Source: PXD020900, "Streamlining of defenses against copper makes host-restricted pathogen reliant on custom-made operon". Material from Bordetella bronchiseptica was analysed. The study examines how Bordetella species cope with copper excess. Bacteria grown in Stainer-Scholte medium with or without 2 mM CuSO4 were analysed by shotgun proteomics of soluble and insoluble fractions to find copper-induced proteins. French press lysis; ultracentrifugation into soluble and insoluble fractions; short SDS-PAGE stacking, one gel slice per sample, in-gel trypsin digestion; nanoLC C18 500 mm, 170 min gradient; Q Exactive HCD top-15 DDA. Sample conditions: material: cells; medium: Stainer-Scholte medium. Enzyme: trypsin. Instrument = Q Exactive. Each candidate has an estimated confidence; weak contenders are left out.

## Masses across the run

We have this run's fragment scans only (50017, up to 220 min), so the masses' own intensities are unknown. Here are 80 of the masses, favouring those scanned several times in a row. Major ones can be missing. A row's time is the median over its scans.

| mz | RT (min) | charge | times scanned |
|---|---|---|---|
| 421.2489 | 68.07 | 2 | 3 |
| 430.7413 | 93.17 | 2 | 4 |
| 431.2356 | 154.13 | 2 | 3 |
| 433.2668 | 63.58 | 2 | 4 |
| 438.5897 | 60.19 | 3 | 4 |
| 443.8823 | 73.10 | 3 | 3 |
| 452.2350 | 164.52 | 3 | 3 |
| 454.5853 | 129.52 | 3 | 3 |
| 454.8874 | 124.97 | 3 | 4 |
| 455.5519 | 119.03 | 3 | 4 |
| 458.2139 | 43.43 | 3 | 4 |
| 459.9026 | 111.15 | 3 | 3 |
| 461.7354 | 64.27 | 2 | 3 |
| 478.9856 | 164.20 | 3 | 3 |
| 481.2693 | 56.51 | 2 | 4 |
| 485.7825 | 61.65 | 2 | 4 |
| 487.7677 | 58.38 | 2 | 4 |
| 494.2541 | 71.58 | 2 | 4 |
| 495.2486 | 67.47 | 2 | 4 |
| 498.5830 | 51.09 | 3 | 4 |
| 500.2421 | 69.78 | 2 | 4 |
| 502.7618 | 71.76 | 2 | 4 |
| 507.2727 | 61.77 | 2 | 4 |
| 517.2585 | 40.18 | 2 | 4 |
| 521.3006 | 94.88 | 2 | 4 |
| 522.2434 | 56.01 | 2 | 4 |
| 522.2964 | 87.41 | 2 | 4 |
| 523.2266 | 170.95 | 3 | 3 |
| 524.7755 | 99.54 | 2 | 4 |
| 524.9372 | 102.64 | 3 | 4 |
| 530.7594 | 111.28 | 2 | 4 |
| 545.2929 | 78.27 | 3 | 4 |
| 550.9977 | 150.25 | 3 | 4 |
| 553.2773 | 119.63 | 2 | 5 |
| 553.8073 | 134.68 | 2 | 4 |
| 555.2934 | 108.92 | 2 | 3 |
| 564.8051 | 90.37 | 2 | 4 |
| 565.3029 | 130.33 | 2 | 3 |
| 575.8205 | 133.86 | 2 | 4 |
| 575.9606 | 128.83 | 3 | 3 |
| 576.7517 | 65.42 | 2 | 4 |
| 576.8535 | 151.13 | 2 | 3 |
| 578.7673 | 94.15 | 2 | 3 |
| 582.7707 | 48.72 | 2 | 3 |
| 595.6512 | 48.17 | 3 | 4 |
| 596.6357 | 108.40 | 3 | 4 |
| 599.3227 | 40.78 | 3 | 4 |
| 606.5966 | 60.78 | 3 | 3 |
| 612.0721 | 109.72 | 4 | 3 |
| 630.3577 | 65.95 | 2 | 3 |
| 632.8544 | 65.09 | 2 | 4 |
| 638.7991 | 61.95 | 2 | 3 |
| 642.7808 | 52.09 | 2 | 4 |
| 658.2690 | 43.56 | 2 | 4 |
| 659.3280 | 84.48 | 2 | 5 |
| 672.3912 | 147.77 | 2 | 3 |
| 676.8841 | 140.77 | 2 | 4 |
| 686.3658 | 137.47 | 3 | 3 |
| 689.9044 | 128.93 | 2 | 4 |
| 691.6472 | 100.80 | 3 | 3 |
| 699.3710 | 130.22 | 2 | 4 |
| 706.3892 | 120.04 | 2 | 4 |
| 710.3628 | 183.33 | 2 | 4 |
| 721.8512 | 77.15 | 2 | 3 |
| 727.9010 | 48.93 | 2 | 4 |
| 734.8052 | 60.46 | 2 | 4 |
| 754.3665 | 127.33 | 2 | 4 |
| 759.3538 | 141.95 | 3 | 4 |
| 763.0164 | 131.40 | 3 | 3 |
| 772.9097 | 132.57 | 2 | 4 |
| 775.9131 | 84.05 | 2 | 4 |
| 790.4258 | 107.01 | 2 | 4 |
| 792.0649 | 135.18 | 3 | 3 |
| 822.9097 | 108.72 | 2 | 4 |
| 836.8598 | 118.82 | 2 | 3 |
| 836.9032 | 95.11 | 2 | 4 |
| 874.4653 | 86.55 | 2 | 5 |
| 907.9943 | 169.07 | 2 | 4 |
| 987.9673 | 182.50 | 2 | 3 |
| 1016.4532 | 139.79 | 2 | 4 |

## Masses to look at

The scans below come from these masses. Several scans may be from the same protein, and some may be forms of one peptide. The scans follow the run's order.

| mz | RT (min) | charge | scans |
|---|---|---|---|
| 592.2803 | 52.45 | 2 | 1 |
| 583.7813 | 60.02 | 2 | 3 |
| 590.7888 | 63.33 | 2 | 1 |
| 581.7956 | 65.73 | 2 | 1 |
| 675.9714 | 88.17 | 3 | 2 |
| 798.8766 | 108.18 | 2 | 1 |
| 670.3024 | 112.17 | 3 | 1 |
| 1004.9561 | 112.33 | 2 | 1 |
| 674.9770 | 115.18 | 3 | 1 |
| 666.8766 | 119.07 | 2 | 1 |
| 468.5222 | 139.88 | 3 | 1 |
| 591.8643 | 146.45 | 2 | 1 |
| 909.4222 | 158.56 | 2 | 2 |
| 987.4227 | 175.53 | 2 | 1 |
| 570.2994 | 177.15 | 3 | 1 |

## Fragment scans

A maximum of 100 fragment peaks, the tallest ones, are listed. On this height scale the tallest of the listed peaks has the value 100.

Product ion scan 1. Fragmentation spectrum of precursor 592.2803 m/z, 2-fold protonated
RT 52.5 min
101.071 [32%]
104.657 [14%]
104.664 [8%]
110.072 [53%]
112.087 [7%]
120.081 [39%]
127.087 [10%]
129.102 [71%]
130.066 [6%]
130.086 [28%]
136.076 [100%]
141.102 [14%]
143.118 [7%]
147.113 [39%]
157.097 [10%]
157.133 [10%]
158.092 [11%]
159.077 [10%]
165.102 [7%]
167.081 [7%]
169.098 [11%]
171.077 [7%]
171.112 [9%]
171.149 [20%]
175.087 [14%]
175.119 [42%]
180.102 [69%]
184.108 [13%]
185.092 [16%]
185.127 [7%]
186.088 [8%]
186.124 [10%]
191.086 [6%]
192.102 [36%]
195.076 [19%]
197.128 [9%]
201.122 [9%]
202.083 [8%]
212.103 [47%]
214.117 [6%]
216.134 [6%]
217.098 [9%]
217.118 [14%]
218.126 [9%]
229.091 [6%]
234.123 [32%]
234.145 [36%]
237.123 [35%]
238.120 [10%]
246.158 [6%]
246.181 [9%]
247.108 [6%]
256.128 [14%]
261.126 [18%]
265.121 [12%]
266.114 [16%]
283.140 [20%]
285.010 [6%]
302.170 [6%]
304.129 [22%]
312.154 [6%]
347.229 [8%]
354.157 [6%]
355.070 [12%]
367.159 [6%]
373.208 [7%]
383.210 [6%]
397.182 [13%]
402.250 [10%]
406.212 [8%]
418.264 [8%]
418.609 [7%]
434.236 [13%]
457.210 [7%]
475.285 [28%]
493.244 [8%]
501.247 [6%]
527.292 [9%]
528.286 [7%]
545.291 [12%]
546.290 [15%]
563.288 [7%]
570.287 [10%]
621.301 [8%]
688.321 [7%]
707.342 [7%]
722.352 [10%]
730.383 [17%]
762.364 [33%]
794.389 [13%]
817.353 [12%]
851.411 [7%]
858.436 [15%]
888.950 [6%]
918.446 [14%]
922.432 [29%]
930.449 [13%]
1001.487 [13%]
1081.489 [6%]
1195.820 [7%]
Peak annotations:
mz,ion
147.11,y1
246.18,y2
406.21,y3
493.24,y4
621.30,y6
722.35,y7
922.43,y9
261.13,b2
129.10,y1-H2O
130.09,y1-NH3
197.13,b2-CH4SO
Best match: IM[+15.9949]AETGASC[+57.0215]VK with an M+1 precursor
Assignment confidence: 0.90

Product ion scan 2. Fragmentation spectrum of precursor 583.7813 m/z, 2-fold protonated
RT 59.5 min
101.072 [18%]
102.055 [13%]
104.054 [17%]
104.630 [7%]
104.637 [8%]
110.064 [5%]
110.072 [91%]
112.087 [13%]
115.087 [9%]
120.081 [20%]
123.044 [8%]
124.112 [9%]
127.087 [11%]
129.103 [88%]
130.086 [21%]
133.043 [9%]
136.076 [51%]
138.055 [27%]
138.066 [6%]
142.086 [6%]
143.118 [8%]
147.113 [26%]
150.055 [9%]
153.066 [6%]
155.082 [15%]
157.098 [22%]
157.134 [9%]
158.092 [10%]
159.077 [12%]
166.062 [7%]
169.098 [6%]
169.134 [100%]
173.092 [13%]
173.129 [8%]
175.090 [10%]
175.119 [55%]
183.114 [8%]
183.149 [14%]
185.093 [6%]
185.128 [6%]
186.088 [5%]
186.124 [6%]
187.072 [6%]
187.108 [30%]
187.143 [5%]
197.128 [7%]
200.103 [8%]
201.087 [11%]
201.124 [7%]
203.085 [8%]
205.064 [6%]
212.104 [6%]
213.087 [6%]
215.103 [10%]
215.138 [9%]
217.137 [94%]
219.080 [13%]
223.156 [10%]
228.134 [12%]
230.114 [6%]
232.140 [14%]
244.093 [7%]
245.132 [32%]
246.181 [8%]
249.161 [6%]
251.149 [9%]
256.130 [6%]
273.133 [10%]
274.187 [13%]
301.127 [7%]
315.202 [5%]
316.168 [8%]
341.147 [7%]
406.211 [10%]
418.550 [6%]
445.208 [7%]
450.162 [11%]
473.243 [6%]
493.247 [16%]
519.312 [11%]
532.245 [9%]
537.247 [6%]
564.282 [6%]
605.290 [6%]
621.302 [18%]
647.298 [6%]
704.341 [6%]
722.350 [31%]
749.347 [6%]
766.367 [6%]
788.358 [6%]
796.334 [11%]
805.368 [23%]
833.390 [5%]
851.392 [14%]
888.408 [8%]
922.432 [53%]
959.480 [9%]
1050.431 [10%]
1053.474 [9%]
Peak annotations:
mz,ion
147.11,y1
246.18,y2
406.21,y3
493.25,y4
564.28,y5
621.30,y6
722.35,y7
851.39,y8
922.43,y9
1053.47,y10
245.13,b2
316.17,b3
445.21,b4
129.10,y1-H2O
130.09,y1-NH3
704.34,y7-H2O
833.39,y8-H2O
217.14,a2
212.10,internal TGA-H2O
230.11,internal TGA
102.06,immonium E
104.05,immonium M
133.04,immonium C(cam)
Best match: IMAETGASC[+57.0215]VK
Assignment confidence: 0.99

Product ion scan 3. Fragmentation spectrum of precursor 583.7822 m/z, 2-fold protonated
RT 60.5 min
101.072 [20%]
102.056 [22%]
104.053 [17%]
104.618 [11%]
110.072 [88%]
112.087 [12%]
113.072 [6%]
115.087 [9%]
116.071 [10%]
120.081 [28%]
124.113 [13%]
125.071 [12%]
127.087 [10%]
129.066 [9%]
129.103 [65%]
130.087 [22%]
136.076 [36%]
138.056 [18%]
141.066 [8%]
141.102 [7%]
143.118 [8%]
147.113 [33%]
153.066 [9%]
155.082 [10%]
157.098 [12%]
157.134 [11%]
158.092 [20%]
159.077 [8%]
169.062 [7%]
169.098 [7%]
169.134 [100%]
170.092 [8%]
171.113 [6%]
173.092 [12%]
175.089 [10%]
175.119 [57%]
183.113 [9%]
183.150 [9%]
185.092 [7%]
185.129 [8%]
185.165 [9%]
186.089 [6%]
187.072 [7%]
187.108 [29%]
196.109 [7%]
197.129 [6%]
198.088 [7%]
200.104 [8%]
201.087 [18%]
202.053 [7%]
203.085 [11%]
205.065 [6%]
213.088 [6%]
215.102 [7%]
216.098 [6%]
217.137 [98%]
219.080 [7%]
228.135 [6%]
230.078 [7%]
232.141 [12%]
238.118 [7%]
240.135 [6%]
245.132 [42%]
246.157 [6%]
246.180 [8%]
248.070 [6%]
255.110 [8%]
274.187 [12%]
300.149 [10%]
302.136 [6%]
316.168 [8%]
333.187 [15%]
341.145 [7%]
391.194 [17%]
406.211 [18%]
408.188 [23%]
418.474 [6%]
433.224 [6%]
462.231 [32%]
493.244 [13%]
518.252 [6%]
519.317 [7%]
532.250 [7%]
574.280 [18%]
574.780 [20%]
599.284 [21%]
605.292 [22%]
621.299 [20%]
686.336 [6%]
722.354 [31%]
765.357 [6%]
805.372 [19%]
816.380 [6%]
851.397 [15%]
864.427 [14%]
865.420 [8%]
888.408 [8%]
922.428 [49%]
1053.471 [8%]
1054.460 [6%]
Same precursor as scan 2. Shared peaks include that scan's y2, y3, y4, y6, y7, y8, y9 and y10.
Peak annotations:
mz,ion
147.11,y1
246.18,y2
406.21,y3
493.24,y4
621.30,y6
722.35,y7
851.40,y8
922.43,y9
1053.47,y10
245.13,b2
316.17,b3
129.10,y1-H2O
130.09,y1-NH3
217.14,a2
574.78,precursor-H2O 2+
198.09,internal GAS-H2O
216.10,internal GAS
302.14,internal AET
102.06,immonium E
104.05,immonium M
Best match: IMAETGASC[+57.0215]VK
Assignment confidence: 0.99

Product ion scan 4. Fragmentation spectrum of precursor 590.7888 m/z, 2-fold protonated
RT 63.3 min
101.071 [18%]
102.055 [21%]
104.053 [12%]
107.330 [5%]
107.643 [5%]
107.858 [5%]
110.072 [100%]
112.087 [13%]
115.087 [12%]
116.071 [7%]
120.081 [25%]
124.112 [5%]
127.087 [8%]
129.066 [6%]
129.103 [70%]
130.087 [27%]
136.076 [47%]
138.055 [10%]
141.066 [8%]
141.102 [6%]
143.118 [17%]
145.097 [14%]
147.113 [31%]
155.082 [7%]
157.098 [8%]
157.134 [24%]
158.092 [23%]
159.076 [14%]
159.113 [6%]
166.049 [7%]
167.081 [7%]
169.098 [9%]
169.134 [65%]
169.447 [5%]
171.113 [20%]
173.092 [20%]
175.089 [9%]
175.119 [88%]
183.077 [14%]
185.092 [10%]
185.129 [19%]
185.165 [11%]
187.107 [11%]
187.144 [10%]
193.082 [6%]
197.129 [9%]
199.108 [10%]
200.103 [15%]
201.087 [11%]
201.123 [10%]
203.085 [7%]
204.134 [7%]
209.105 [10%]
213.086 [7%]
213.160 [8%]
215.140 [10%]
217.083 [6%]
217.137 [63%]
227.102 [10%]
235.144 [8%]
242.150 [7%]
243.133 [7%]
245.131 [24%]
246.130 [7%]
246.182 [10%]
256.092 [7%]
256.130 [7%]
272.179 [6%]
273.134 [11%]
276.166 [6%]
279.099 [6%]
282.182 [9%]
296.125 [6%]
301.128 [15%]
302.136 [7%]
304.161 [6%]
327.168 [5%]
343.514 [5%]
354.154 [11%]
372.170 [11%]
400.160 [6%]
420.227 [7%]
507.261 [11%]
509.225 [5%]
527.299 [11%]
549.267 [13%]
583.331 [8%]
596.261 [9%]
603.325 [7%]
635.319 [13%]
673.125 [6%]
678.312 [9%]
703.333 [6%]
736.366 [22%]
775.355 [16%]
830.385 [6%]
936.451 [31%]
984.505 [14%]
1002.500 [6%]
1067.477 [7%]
Compared with scan 3, the neutral mass is about 14.01 Da heavier. Recurring here: that scan's b2, y1 and y2. Moved by the same mass: that scan's y3 to 420.23, y4 to 507.26, y6 to 635.32, y7 to 736.37, y9 to 936.45.
Peak annotations:
mz,ion
147.11,y1
246.18,y2
420.23,y3
507.26,y4
635.32,y6
736.37,y7
936.45,y9
245.13,b2
129.10,y1-H2O
130.09,y1-NH3
217.14,a2
102.06,immonium E
104.05,immonium M
Best match: IMAETGASC[+71.0371]VK
Assignment confidence: 0.90

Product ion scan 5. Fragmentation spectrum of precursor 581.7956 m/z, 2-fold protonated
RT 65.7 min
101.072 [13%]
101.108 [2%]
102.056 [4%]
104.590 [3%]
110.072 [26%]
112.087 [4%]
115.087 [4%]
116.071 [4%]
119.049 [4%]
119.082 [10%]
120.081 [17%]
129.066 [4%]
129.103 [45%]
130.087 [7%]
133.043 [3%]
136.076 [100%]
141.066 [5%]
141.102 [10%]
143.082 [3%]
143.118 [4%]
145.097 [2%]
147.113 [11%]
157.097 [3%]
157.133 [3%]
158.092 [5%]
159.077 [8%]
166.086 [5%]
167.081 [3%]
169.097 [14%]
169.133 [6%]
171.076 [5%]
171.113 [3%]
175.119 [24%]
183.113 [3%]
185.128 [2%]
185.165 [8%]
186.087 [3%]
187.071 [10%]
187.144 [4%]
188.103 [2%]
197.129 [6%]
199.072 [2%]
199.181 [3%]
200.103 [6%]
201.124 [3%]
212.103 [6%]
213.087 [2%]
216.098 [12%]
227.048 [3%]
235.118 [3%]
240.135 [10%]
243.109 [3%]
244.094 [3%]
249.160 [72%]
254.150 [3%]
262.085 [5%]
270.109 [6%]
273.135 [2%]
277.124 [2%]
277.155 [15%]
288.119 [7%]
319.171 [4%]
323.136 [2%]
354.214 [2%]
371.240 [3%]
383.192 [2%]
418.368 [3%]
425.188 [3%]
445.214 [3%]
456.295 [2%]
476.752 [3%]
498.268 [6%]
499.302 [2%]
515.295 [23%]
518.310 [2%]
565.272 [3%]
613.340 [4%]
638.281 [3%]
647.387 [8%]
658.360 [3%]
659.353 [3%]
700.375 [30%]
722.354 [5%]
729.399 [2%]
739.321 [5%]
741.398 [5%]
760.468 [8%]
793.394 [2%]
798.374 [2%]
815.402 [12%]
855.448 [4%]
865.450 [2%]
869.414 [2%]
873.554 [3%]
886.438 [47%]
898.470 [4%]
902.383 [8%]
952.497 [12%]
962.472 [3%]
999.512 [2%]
Peak annotations:
mz,ion
175.12,y1
319.17,y3
515.30,y5
700.38,y7
815.40,y8
886.44,y9
277.16,b2
158.09,y1-NH3
498.27,y5-NH3
798.37,y8-NH3
869.41,y9-NH3
445.21,b4-H2O
249.16,a2
129.10,internal VG-CO
157.10,internal VG
157.13,internal IA-CO
159.08,internal AD-CO
169.13,internal PV-CO
185.13,internal IA
186.09,internal GQ
187.07,internal AD
197.13,internal PV
244.09,internal ADG
254.15,internal PVG
101.07,immonium Q
112.09,immonium R-NH3
136.08,immonium Y
Best match: YIADGQPVGSR
Assignment confidence: 0.99

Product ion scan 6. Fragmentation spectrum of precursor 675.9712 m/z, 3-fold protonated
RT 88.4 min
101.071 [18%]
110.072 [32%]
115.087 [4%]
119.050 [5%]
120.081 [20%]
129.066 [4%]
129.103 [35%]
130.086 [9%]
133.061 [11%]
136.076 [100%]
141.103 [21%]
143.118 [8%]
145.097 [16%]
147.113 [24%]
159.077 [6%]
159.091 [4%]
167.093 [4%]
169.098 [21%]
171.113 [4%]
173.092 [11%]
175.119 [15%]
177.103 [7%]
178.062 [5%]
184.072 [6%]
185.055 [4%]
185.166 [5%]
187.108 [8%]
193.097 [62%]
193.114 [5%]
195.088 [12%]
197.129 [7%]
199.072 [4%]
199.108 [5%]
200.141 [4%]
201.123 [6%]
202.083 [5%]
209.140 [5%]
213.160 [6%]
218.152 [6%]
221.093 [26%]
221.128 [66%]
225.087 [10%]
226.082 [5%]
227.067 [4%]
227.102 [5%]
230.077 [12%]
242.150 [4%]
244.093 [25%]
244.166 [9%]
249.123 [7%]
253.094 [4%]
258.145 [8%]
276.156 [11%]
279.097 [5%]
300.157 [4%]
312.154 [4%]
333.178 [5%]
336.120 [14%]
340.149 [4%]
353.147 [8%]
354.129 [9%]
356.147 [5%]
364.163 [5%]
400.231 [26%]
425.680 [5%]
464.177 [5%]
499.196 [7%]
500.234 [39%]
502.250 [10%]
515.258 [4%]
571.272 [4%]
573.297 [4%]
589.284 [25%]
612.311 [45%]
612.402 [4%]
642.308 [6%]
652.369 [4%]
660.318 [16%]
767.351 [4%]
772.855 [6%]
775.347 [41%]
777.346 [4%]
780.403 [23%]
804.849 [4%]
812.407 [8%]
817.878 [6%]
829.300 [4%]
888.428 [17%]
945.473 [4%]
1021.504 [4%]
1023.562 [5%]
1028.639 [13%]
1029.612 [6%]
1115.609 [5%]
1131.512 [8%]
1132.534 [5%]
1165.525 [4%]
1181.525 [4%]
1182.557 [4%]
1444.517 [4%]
Peak annotations:
mz,ion
187.11,y2
400.23,y4
515.26,y5
612.31,y6
780.40,y8
804.85,y15 2+
249.12,b2
169.10,y2-H2O
1021.50,y11-CH4SO
772.86,y15-CH4SO 2+
221.13,a2
364.16,internal PEH
110.07,immonium H
120.08,immonium F
Best match: TFPAPEHC[+57.0215]TGM[+15.9949]PAPDGRPA with an M+1 precursor
Assignment confidence: 0.75
Runners-up: anything else, probability 0.25

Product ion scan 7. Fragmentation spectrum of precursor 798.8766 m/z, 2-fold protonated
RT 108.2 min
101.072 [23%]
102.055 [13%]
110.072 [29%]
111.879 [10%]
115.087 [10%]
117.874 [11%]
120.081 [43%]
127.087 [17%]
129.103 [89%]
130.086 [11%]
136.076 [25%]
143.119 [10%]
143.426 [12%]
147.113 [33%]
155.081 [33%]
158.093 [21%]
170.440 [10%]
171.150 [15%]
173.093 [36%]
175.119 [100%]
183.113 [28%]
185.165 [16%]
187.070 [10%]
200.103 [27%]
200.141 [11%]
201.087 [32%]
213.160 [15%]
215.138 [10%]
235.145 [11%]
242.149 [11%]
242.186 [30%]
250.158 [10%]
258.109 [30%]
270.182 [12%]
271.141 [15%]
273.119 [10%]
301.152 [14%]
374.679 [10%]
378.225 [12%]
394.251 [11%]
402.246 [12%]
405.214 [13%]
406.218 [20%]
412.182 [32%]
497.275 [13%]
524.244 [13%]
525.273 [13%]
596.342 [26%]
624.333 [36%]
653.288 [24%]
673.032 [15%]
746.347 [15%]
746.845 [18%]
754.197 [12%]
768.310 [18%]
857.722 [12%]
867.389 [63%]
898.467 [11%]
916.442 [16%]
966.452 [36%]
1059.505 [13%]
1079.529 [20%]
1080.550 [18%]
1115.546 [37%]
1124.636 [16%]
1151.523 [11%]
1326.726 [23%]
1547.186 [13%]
Peak annotations: -
Best match: not identified

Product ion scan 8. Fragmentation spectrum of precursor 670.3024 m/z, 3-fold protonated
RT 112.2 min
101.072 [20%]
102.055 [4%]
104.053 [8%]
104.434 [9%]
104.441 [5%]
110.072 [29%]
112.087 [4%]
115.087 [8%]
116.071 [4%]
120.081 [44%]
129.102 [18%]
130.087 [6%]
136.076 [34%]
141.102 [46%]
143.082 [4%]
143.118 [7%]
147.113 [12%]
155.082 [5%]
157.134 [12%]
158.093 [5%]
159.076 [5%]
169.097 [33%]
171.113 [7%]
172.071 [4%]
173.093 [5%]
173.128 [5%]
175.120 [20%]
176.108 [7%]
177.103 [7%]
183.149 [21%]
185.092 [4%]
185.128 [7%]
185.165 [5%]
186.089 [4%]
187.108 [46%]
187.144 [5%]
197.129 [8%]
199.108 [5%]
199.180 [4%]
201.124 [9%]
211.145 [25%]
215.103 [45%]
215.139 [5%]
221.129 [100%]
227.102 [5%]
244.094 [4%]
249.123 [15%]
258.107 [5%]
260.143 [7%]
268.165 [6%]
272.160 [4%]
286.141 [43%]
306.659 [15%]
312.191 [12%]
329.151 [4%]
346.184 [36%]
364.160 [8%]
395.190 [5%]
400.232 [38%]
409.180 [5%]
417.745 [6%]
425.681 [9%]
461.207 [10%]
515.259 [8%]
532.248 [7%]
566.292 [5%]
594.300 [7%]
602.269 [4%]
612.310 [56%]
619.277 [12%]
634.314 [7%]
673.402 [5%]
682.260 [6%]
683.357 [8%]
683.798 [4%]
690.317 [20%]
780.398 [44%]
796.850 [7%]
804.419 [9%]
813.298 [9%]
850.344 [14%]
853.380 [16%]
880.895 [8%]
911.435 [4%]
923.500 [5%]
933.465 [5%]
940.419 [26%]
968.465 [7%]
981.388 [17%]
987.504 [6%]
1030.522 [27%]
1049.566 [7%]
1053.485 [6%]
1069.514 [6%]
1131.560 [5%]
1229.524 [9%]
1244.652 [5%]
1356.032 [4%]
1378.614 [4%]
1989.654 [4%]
Peak annotations:
mz,ion
187.11,y2
400.23,y4
515.26,y5
612.31,y6
306.66,y6 2+
683.36,y7
780.40,y8
911.44,y9
968.47,y10
1069.51,y11
683.80,y13 2+
796.85,y15 2+
880.90,y17 2+
249.12,b2
1229.52,b11
169.10,y2-H2O
594.30,y6-H2O
221.13,a2
364.16,internal PEH
395.19,internal PAPE
532.25,internal PAPEH
682.26,internal PEHC[+57.0215]TG
102.06,immonium E
104.05,immonium M
110.07,immonium H
112.09,immonium R-NH3
120.08,immonium F
Best match: TFPAPEHC[+57.0215]TGMPAPDGRPA
Assignment confidence: 0.99

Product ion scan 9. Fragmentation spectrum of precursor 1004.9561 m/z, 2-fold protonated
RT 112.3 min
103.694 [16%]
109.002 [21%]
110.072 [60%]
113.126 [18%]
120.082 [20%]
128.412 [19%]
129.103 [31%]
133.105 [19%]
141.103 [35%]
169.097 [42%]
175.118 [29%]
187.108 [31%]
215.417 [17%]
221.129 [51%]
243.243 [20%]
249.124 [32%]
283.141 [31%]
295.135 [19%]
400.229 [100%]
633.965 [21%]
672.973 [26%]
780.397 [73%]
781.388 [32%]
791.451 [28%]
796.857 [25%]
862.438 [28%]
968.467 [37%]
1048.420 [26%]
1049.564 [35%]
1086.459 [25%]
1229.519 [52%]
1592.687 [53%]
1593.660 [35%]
Same neutral mass as scan 8, at another charge and at about the same time. The peaks in common include that scan's b2, b11, y2, y4, y8, y10 and y15 2+.
Peak annotations:
mz,ion
187.11,y2
400.23,y4
780.40,y8
968.47,y10
1592.69,y15
796.86,y15 2+
249.12,b2
1229.52,b11
169.10,y2-H2O
221.13,a2
110.07,immonium H
120.08,immonium F
Best match: TFPAPEHC[+57.0215]TGMPAPDGRPA
Assignment confidence: 0.90

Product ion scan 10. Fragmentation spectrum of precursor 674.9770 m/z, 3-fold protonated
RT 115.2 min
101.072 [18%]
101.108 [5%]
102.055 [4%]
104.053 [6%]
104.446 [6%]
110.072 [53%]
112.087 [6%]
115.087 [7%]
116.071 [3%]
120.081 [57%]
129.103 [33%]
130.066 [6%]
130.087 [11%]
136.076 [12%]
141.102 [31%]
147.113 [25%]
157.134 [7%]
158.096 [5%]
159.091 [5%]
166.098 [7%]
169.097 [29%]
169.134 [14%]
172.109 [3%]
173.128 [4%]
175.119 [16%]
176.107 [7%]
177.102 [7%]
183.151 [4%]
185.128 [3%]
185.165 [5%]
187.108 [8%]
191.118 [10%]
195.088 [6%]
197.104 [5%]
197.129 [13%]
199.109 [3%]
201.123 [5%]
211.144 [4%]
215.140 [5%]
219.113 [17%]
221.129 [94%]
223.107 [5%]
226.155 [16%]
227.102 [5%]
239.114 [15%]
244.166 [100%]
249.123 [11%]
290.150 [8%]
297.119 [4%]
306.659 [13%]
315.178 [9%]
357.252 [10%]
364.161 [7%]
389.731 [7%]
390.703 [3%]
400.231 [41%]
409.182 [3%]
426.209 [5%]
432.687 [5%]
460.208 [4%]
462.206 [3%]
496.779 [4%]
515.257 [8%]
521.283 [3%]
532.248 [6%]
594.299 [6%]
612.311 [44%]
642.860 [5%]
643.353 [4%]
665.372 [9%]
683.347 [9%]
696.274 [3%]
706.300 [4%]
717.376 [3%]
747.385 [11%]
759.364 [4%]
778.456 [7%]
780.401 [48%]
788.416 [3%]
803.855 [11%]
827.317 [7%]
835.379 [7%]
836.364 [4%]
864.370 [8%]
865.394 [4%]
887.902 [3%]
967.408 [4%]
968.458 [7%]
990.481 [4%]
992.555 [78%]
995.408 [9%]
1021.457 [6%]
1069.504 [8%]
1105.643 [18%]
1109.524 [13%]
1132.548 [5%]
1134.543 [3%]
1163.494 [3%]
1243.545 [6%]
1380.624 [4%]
Against scan 9, the neutral mass is about 14.01 Da heavier. Recurring here: scan 9's b2, y2, y4, y8 and y10. Shifted by that mass, divided by the ion's charge: that scan's y15 2+ to 803.86.
Peak annotations:
mz,ion
187.11,y2
172.11,y3 2+
400.23,y4
515.26,y5
612.31,y6
306.66,y6 2+
683.35,y7
780.40,y8
390.70,y8 2+
968.46,y10
1069.50,y11
1380.62,y13
803.86,y15 2+
887.90,y17 2+
249.12,b2
169.10,y2-H2O
594.30,y6-H2O
221.13,a2
364.16,internal PEH
426.21,internal PDGR
532.25,internal PAPEH
696.27,internal PEHC[+71.0371]TG
706.30,internal PAPEHC[+71.0371]
102.06,immonium E
104.05,immonium M
110.07,immonium H
112.09,immonium R-NH3
120.08,immonium F
Best match: TFPAPEHC[+71.0371]TGMPAPDGRPA
Assignment confidence: 0.75
Runners-up: anything else, probability 0.25

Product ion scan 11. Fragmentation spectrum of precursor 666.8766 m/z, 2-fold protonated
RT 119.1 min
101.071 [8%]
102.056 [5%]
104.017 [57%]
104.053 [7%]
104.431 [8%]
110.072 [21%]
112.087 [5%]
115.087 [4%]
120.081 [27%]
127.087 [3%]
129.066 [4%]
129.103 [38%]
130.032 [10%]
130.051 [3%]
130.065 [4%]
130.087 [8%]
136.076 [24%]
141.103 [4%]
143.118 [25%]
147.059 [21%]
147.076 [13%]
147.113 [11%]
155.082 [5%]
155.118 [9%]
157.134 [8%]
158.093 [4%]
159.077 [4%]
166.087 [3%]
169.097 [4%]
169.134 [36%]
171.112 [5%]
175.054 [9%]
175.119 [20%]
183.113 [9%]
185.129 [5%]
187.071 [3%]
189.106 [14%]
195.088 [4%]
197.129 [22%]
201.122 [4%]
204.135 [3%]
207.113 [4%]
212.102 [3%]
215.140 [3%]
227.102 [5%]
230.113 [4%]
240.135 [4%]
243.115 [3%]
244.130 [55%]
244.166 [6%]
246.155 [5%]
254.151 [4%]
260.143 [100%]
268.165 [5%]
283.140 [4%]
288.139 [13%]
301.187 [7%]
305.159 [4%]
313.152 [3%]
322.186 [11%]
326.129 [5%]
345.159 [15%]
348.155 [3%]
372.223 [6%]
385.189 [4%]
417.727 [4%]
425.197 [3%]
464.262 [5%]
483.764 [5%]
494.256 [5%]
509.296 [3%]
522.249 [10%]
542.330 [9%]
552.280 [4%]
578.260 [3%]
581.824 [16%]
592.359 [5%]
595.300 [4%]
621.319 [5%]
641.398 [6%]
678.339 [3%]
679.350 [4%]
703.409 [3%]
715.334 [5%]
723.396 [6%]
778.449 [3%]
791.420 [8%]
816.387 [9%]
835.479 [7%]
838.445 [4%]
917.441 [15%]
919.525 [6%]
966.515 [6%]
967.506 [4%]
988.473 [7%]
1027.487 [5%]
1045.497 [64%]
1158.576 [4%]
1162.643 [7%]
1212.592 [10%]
Peak annotations:
mz,ion
147.08,y1
244.13,y2
372.22,y3
542.33,y5
641.40,y6
778.45,y7
835.48,y8
966.52,y9
483.76,y9 2+
1162.64,y11
581.82,y11 2+
171.11,b2
268.17,b3
791.42,b8
129.07,y1-H2O
130.05,y1-NH3
227.10,y2-NH3
143.12,a2
288.14,internal VMG
326.13,internal MGH
385.19,internal PVMG
425.20,internal VMGH
522.25,internal PVMGH
621.32,internal PVMGHV
101.07,immonium Q
104.05,immonium M
110.07,immonium H
Best match: GIPVMGHVGLKPQ
Assignment confidence: 0.99

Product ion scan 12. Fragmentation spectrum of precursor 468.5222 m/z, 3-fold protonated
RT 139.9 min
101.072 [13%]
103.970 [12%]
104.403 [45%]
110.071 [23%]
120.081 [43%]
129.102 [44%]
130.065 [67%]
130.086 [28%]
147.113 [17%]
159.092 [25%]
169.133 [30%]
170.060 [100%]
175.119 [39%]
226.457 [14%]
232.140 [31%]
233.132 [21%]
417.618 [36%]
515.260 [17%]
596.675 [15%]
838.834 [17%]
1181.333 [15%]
Peak annotations: -
Best match: no peptide assigned

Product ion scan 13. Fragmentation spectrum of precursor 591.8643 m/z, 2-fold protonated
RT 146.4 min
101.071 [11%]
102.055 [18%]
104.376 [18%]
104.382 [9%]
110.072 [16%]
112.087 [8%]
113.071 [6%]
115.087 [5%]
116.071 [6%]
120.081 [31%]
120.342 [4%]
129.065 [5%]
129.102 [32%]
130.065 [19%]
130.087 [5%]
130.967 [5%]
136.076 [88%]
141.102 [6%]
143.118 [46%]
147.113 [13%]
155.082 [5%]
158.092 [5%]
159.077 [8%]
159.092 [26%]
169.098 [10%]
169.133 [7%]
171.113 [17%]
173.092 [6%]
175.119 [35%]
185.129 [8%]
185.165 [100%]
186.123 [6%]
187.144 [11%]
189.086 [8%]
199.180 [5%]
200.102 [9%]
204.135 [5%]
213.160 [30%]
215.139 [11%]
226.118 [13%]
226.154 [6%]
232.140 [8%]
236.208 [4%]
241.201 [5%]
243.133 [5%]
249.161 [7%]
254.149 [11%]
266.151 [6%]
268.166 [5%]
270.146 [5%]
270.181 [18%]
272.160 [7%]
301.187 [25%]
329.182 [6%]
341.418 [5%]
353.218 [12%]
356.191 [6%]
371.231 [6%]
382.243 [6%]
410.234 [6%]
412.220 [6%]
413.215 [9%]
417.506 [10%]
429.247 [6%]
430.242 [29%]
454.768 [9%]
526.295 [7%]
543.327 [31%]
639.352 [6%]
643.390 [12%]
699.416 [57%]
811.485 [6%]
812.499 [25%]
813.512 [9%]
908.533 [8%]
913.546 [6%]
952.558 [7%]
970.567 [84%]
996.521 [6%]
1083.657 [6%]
Peak annotations:
mz,ion
175.12,y1
430.24,y4
543.33,y5
699.42,y7
812.50,y8
913.55,y9
970.57,y10
1083.66,y11
213.16,b2
270.18,b3
371.23,b4
158.09,y1-NH3
356.19,y3-NH3
413.22,y4-NH3
526.30,y5-NH3
952.56,y10-H2O
353.22,b4-H2O
185.17,a2
143.12,internal IG-CO
155.08,internal GP
159.08,internal GT
171.11,internal IG
187.14,internal TL-CO
215.14,internal TL
254.15,internal IGT-H2O
268.17,internal IGP
272.16,internal IGT
329.18,internal GTLG
112.09,immonium R-NH3
Best match: VIGTLGVIGPTR
Assignment confidence: 0.99

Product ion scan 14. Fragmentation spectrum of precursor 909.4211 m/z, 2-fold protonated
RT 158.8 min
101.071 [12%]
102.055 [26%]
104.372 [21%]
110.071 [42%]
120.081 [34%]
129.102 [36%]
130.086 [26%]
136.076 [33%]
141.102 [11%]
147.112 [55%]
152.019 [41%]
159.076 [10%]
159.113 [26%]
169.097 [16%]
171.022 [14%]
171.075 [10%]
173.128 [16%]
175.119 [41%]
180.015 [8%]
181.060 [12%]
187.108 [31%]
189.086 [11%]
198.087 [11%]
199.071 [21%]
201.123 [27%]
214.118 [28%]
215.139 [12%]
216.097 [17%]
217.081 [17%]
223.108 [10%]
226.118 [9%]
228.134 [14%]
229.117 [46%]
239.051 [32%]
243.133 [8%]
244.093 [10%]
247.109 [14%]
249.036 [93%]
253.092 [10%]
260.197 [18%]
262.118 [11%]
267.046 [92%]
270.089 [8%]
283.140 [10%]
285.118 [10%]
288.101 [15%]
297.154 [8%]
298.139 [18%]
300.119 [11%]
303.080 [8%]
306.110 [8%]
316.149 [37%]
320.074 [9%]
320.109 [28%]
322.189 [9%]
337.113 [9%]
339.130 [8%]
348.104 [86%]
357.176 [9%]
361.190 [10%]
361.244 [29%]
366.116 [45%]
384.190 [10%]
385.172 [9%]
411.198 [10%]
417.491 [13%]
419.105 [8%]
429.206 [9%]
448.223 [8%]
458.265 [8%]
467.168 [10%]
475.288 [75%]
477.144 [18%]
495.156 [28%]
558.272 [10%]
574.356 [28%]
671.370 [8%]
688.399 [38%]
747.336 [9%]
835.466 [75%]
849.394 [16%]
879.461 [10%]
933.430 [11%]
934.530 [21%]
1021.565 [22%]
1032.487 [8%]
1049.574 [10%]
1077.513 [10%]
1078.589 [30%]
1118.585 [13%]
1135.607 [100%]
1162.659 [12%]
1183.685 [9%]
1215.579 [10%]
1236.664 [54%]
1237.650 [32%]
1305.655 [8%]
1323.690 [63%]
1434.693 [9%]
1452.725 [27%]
Peak annotations: -
Best match: none found

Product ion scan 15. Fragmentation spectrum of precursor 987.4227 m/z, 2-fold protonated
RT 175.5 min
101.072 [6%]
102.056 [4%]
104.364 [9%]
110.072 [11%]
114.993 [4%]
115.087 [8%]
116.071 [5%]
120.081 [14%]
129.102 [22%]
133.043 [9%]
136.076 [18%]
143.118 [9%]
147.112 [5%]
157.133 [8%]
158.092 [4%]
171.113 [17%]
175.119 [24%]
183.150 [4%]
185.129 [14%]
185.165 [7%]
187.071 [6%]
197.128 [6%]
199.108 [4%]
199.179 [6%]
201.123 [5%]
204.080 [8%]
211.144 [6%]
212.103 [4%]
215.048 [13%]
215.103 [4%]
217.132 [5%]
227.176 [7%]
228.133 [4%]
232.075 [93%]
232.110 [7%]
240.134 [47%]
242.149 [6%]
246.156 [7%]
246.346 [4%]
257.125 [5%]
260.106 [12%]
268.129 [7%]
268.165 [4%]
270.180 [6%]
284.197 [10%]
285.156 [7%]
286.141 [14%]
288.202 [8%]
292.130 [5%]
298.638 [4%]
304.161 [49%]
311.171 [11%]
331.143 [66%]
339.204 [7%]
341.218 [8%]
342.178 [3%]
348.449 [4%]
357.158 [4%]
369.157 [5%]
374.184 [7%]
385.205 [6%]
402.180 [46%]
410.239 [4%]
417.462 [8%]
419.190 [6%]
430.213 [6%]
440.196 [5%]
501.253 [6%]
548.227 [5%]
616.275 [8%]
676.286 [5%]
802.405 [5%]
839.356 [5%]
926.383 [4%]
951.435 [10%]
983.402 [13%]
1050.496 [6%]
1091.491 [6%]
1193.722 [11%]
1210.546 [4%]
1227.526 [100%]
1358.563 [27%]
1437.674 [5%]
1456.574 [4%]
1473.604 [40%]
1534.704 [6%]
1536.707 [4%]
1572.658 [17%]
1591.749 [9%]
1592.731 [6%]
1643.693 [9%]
Peak annotations:
mz,ion
175.12,y1
304.16,y2
419.19,y3
548.23,y4
676.29,y5
839.36,y6
926.38,y7
983.40,y8
1227.53,y10
1358.56,y11
1473.60,y12
1572.66,y13
1643.69,y14
232.08,b2
331.14,b3
402.18,b4
501.25,b5
616.28,b6
158.09,y1-NH3
1456.57,y12-NH3
204.08,a2
374.18,a4
143.12,internal VA-CO
171.11,internal VA
215.10,internal VD
232.11,internal C[+57.0215]V-CO
260.11,internal C[+57.0215]V
270.18,internal VAV
286.14,internal AVD
292.13,internal YQ
385.21,internal VAVD
430.21,internal C[+57.0215]VAV
101.07,immonium Q
102.06,immonium E
120.08,immonium F
133.04,immonium C(cam)
136.08,immonium Y
Best match: AC[+57.0215]VAVDMPFGSYQEDER
Assignment confidence: 0.99

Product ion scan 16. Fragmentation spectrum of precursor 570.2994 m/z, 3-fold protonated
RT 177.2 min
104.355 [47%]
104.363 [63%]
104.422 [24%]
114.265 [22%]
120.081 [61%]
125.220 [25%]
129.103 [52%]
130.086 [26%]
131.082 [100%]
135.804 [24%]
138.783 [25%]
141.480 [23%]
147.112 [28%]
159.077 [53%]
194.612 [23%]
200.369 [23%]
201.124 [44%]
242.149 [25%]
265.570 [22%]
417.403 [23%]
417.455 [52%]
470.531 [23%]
Peak annotations: -
Best match: no reliable match

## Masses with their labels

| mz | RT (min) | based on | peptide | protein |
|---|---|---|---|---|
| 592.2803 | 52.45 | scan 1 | IM[+15.9949]AETGASC[+57.0215]VK with an M+1 precursor | panB |
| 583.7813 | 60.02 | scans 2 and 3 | IMAETGASC[+57.0215]VK | panB |
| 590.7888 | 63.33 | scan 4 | IMAETGASC[+71.0371]VK | panB |
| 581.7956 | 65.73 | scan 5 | YIADGQPVGSR | hrcA |
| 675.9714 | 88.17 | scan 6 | TFPAPEHC[+57.0215]TGM[+15.9949]PAPDGRPA with an M+1 precursor (uncertain) | panB, if the peptide is right |
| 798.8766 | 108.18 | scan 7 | no label | - |
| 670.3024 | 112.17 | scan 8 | TFPAPEHC[+57.0215]TGMPAPDGRPA | panB |
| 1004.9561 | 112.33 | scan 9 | TFPAPEHC[+57.0215]TGMPAPDGRPA | panB |
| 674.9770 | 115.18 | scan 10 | TFPAPEHC[+71.0371]TGMPAPDGRPA (uncertain) | panB, if the peptide is right |
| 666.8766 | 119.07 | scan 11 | GIPVMGHVGLKPQ | panB |
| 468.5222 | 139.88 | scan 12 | no label | - |
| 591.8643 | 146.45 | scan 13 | VIGTLGVIGPTR | hrcA |
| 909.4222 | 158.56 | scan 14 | no label | - |
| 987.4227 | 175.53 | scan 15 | AC[+57.0215]VAVDMPFGSYQEDER | panB |
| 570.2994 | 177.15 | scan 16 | no label | - |

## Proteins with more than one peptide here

- Scans 1, 2, 3, 4, 8, 9, 11 and 15: 4 peptides of 3-methyl-2-oxobutanoate hydroxymethyltransferase (panB, Q7WER7). These scans cover residues 83-99, 108-118, 136-148 and 260-278 of its 278 residues. Scans 6 and 10 may belong here too.
- Scans 5 and 13: 2 peptides of Heat-inducible transcription repressor HrcA (hrcA, Q7WGH9). These scans cover residues 16-26 and 298-309 of its 334 residues.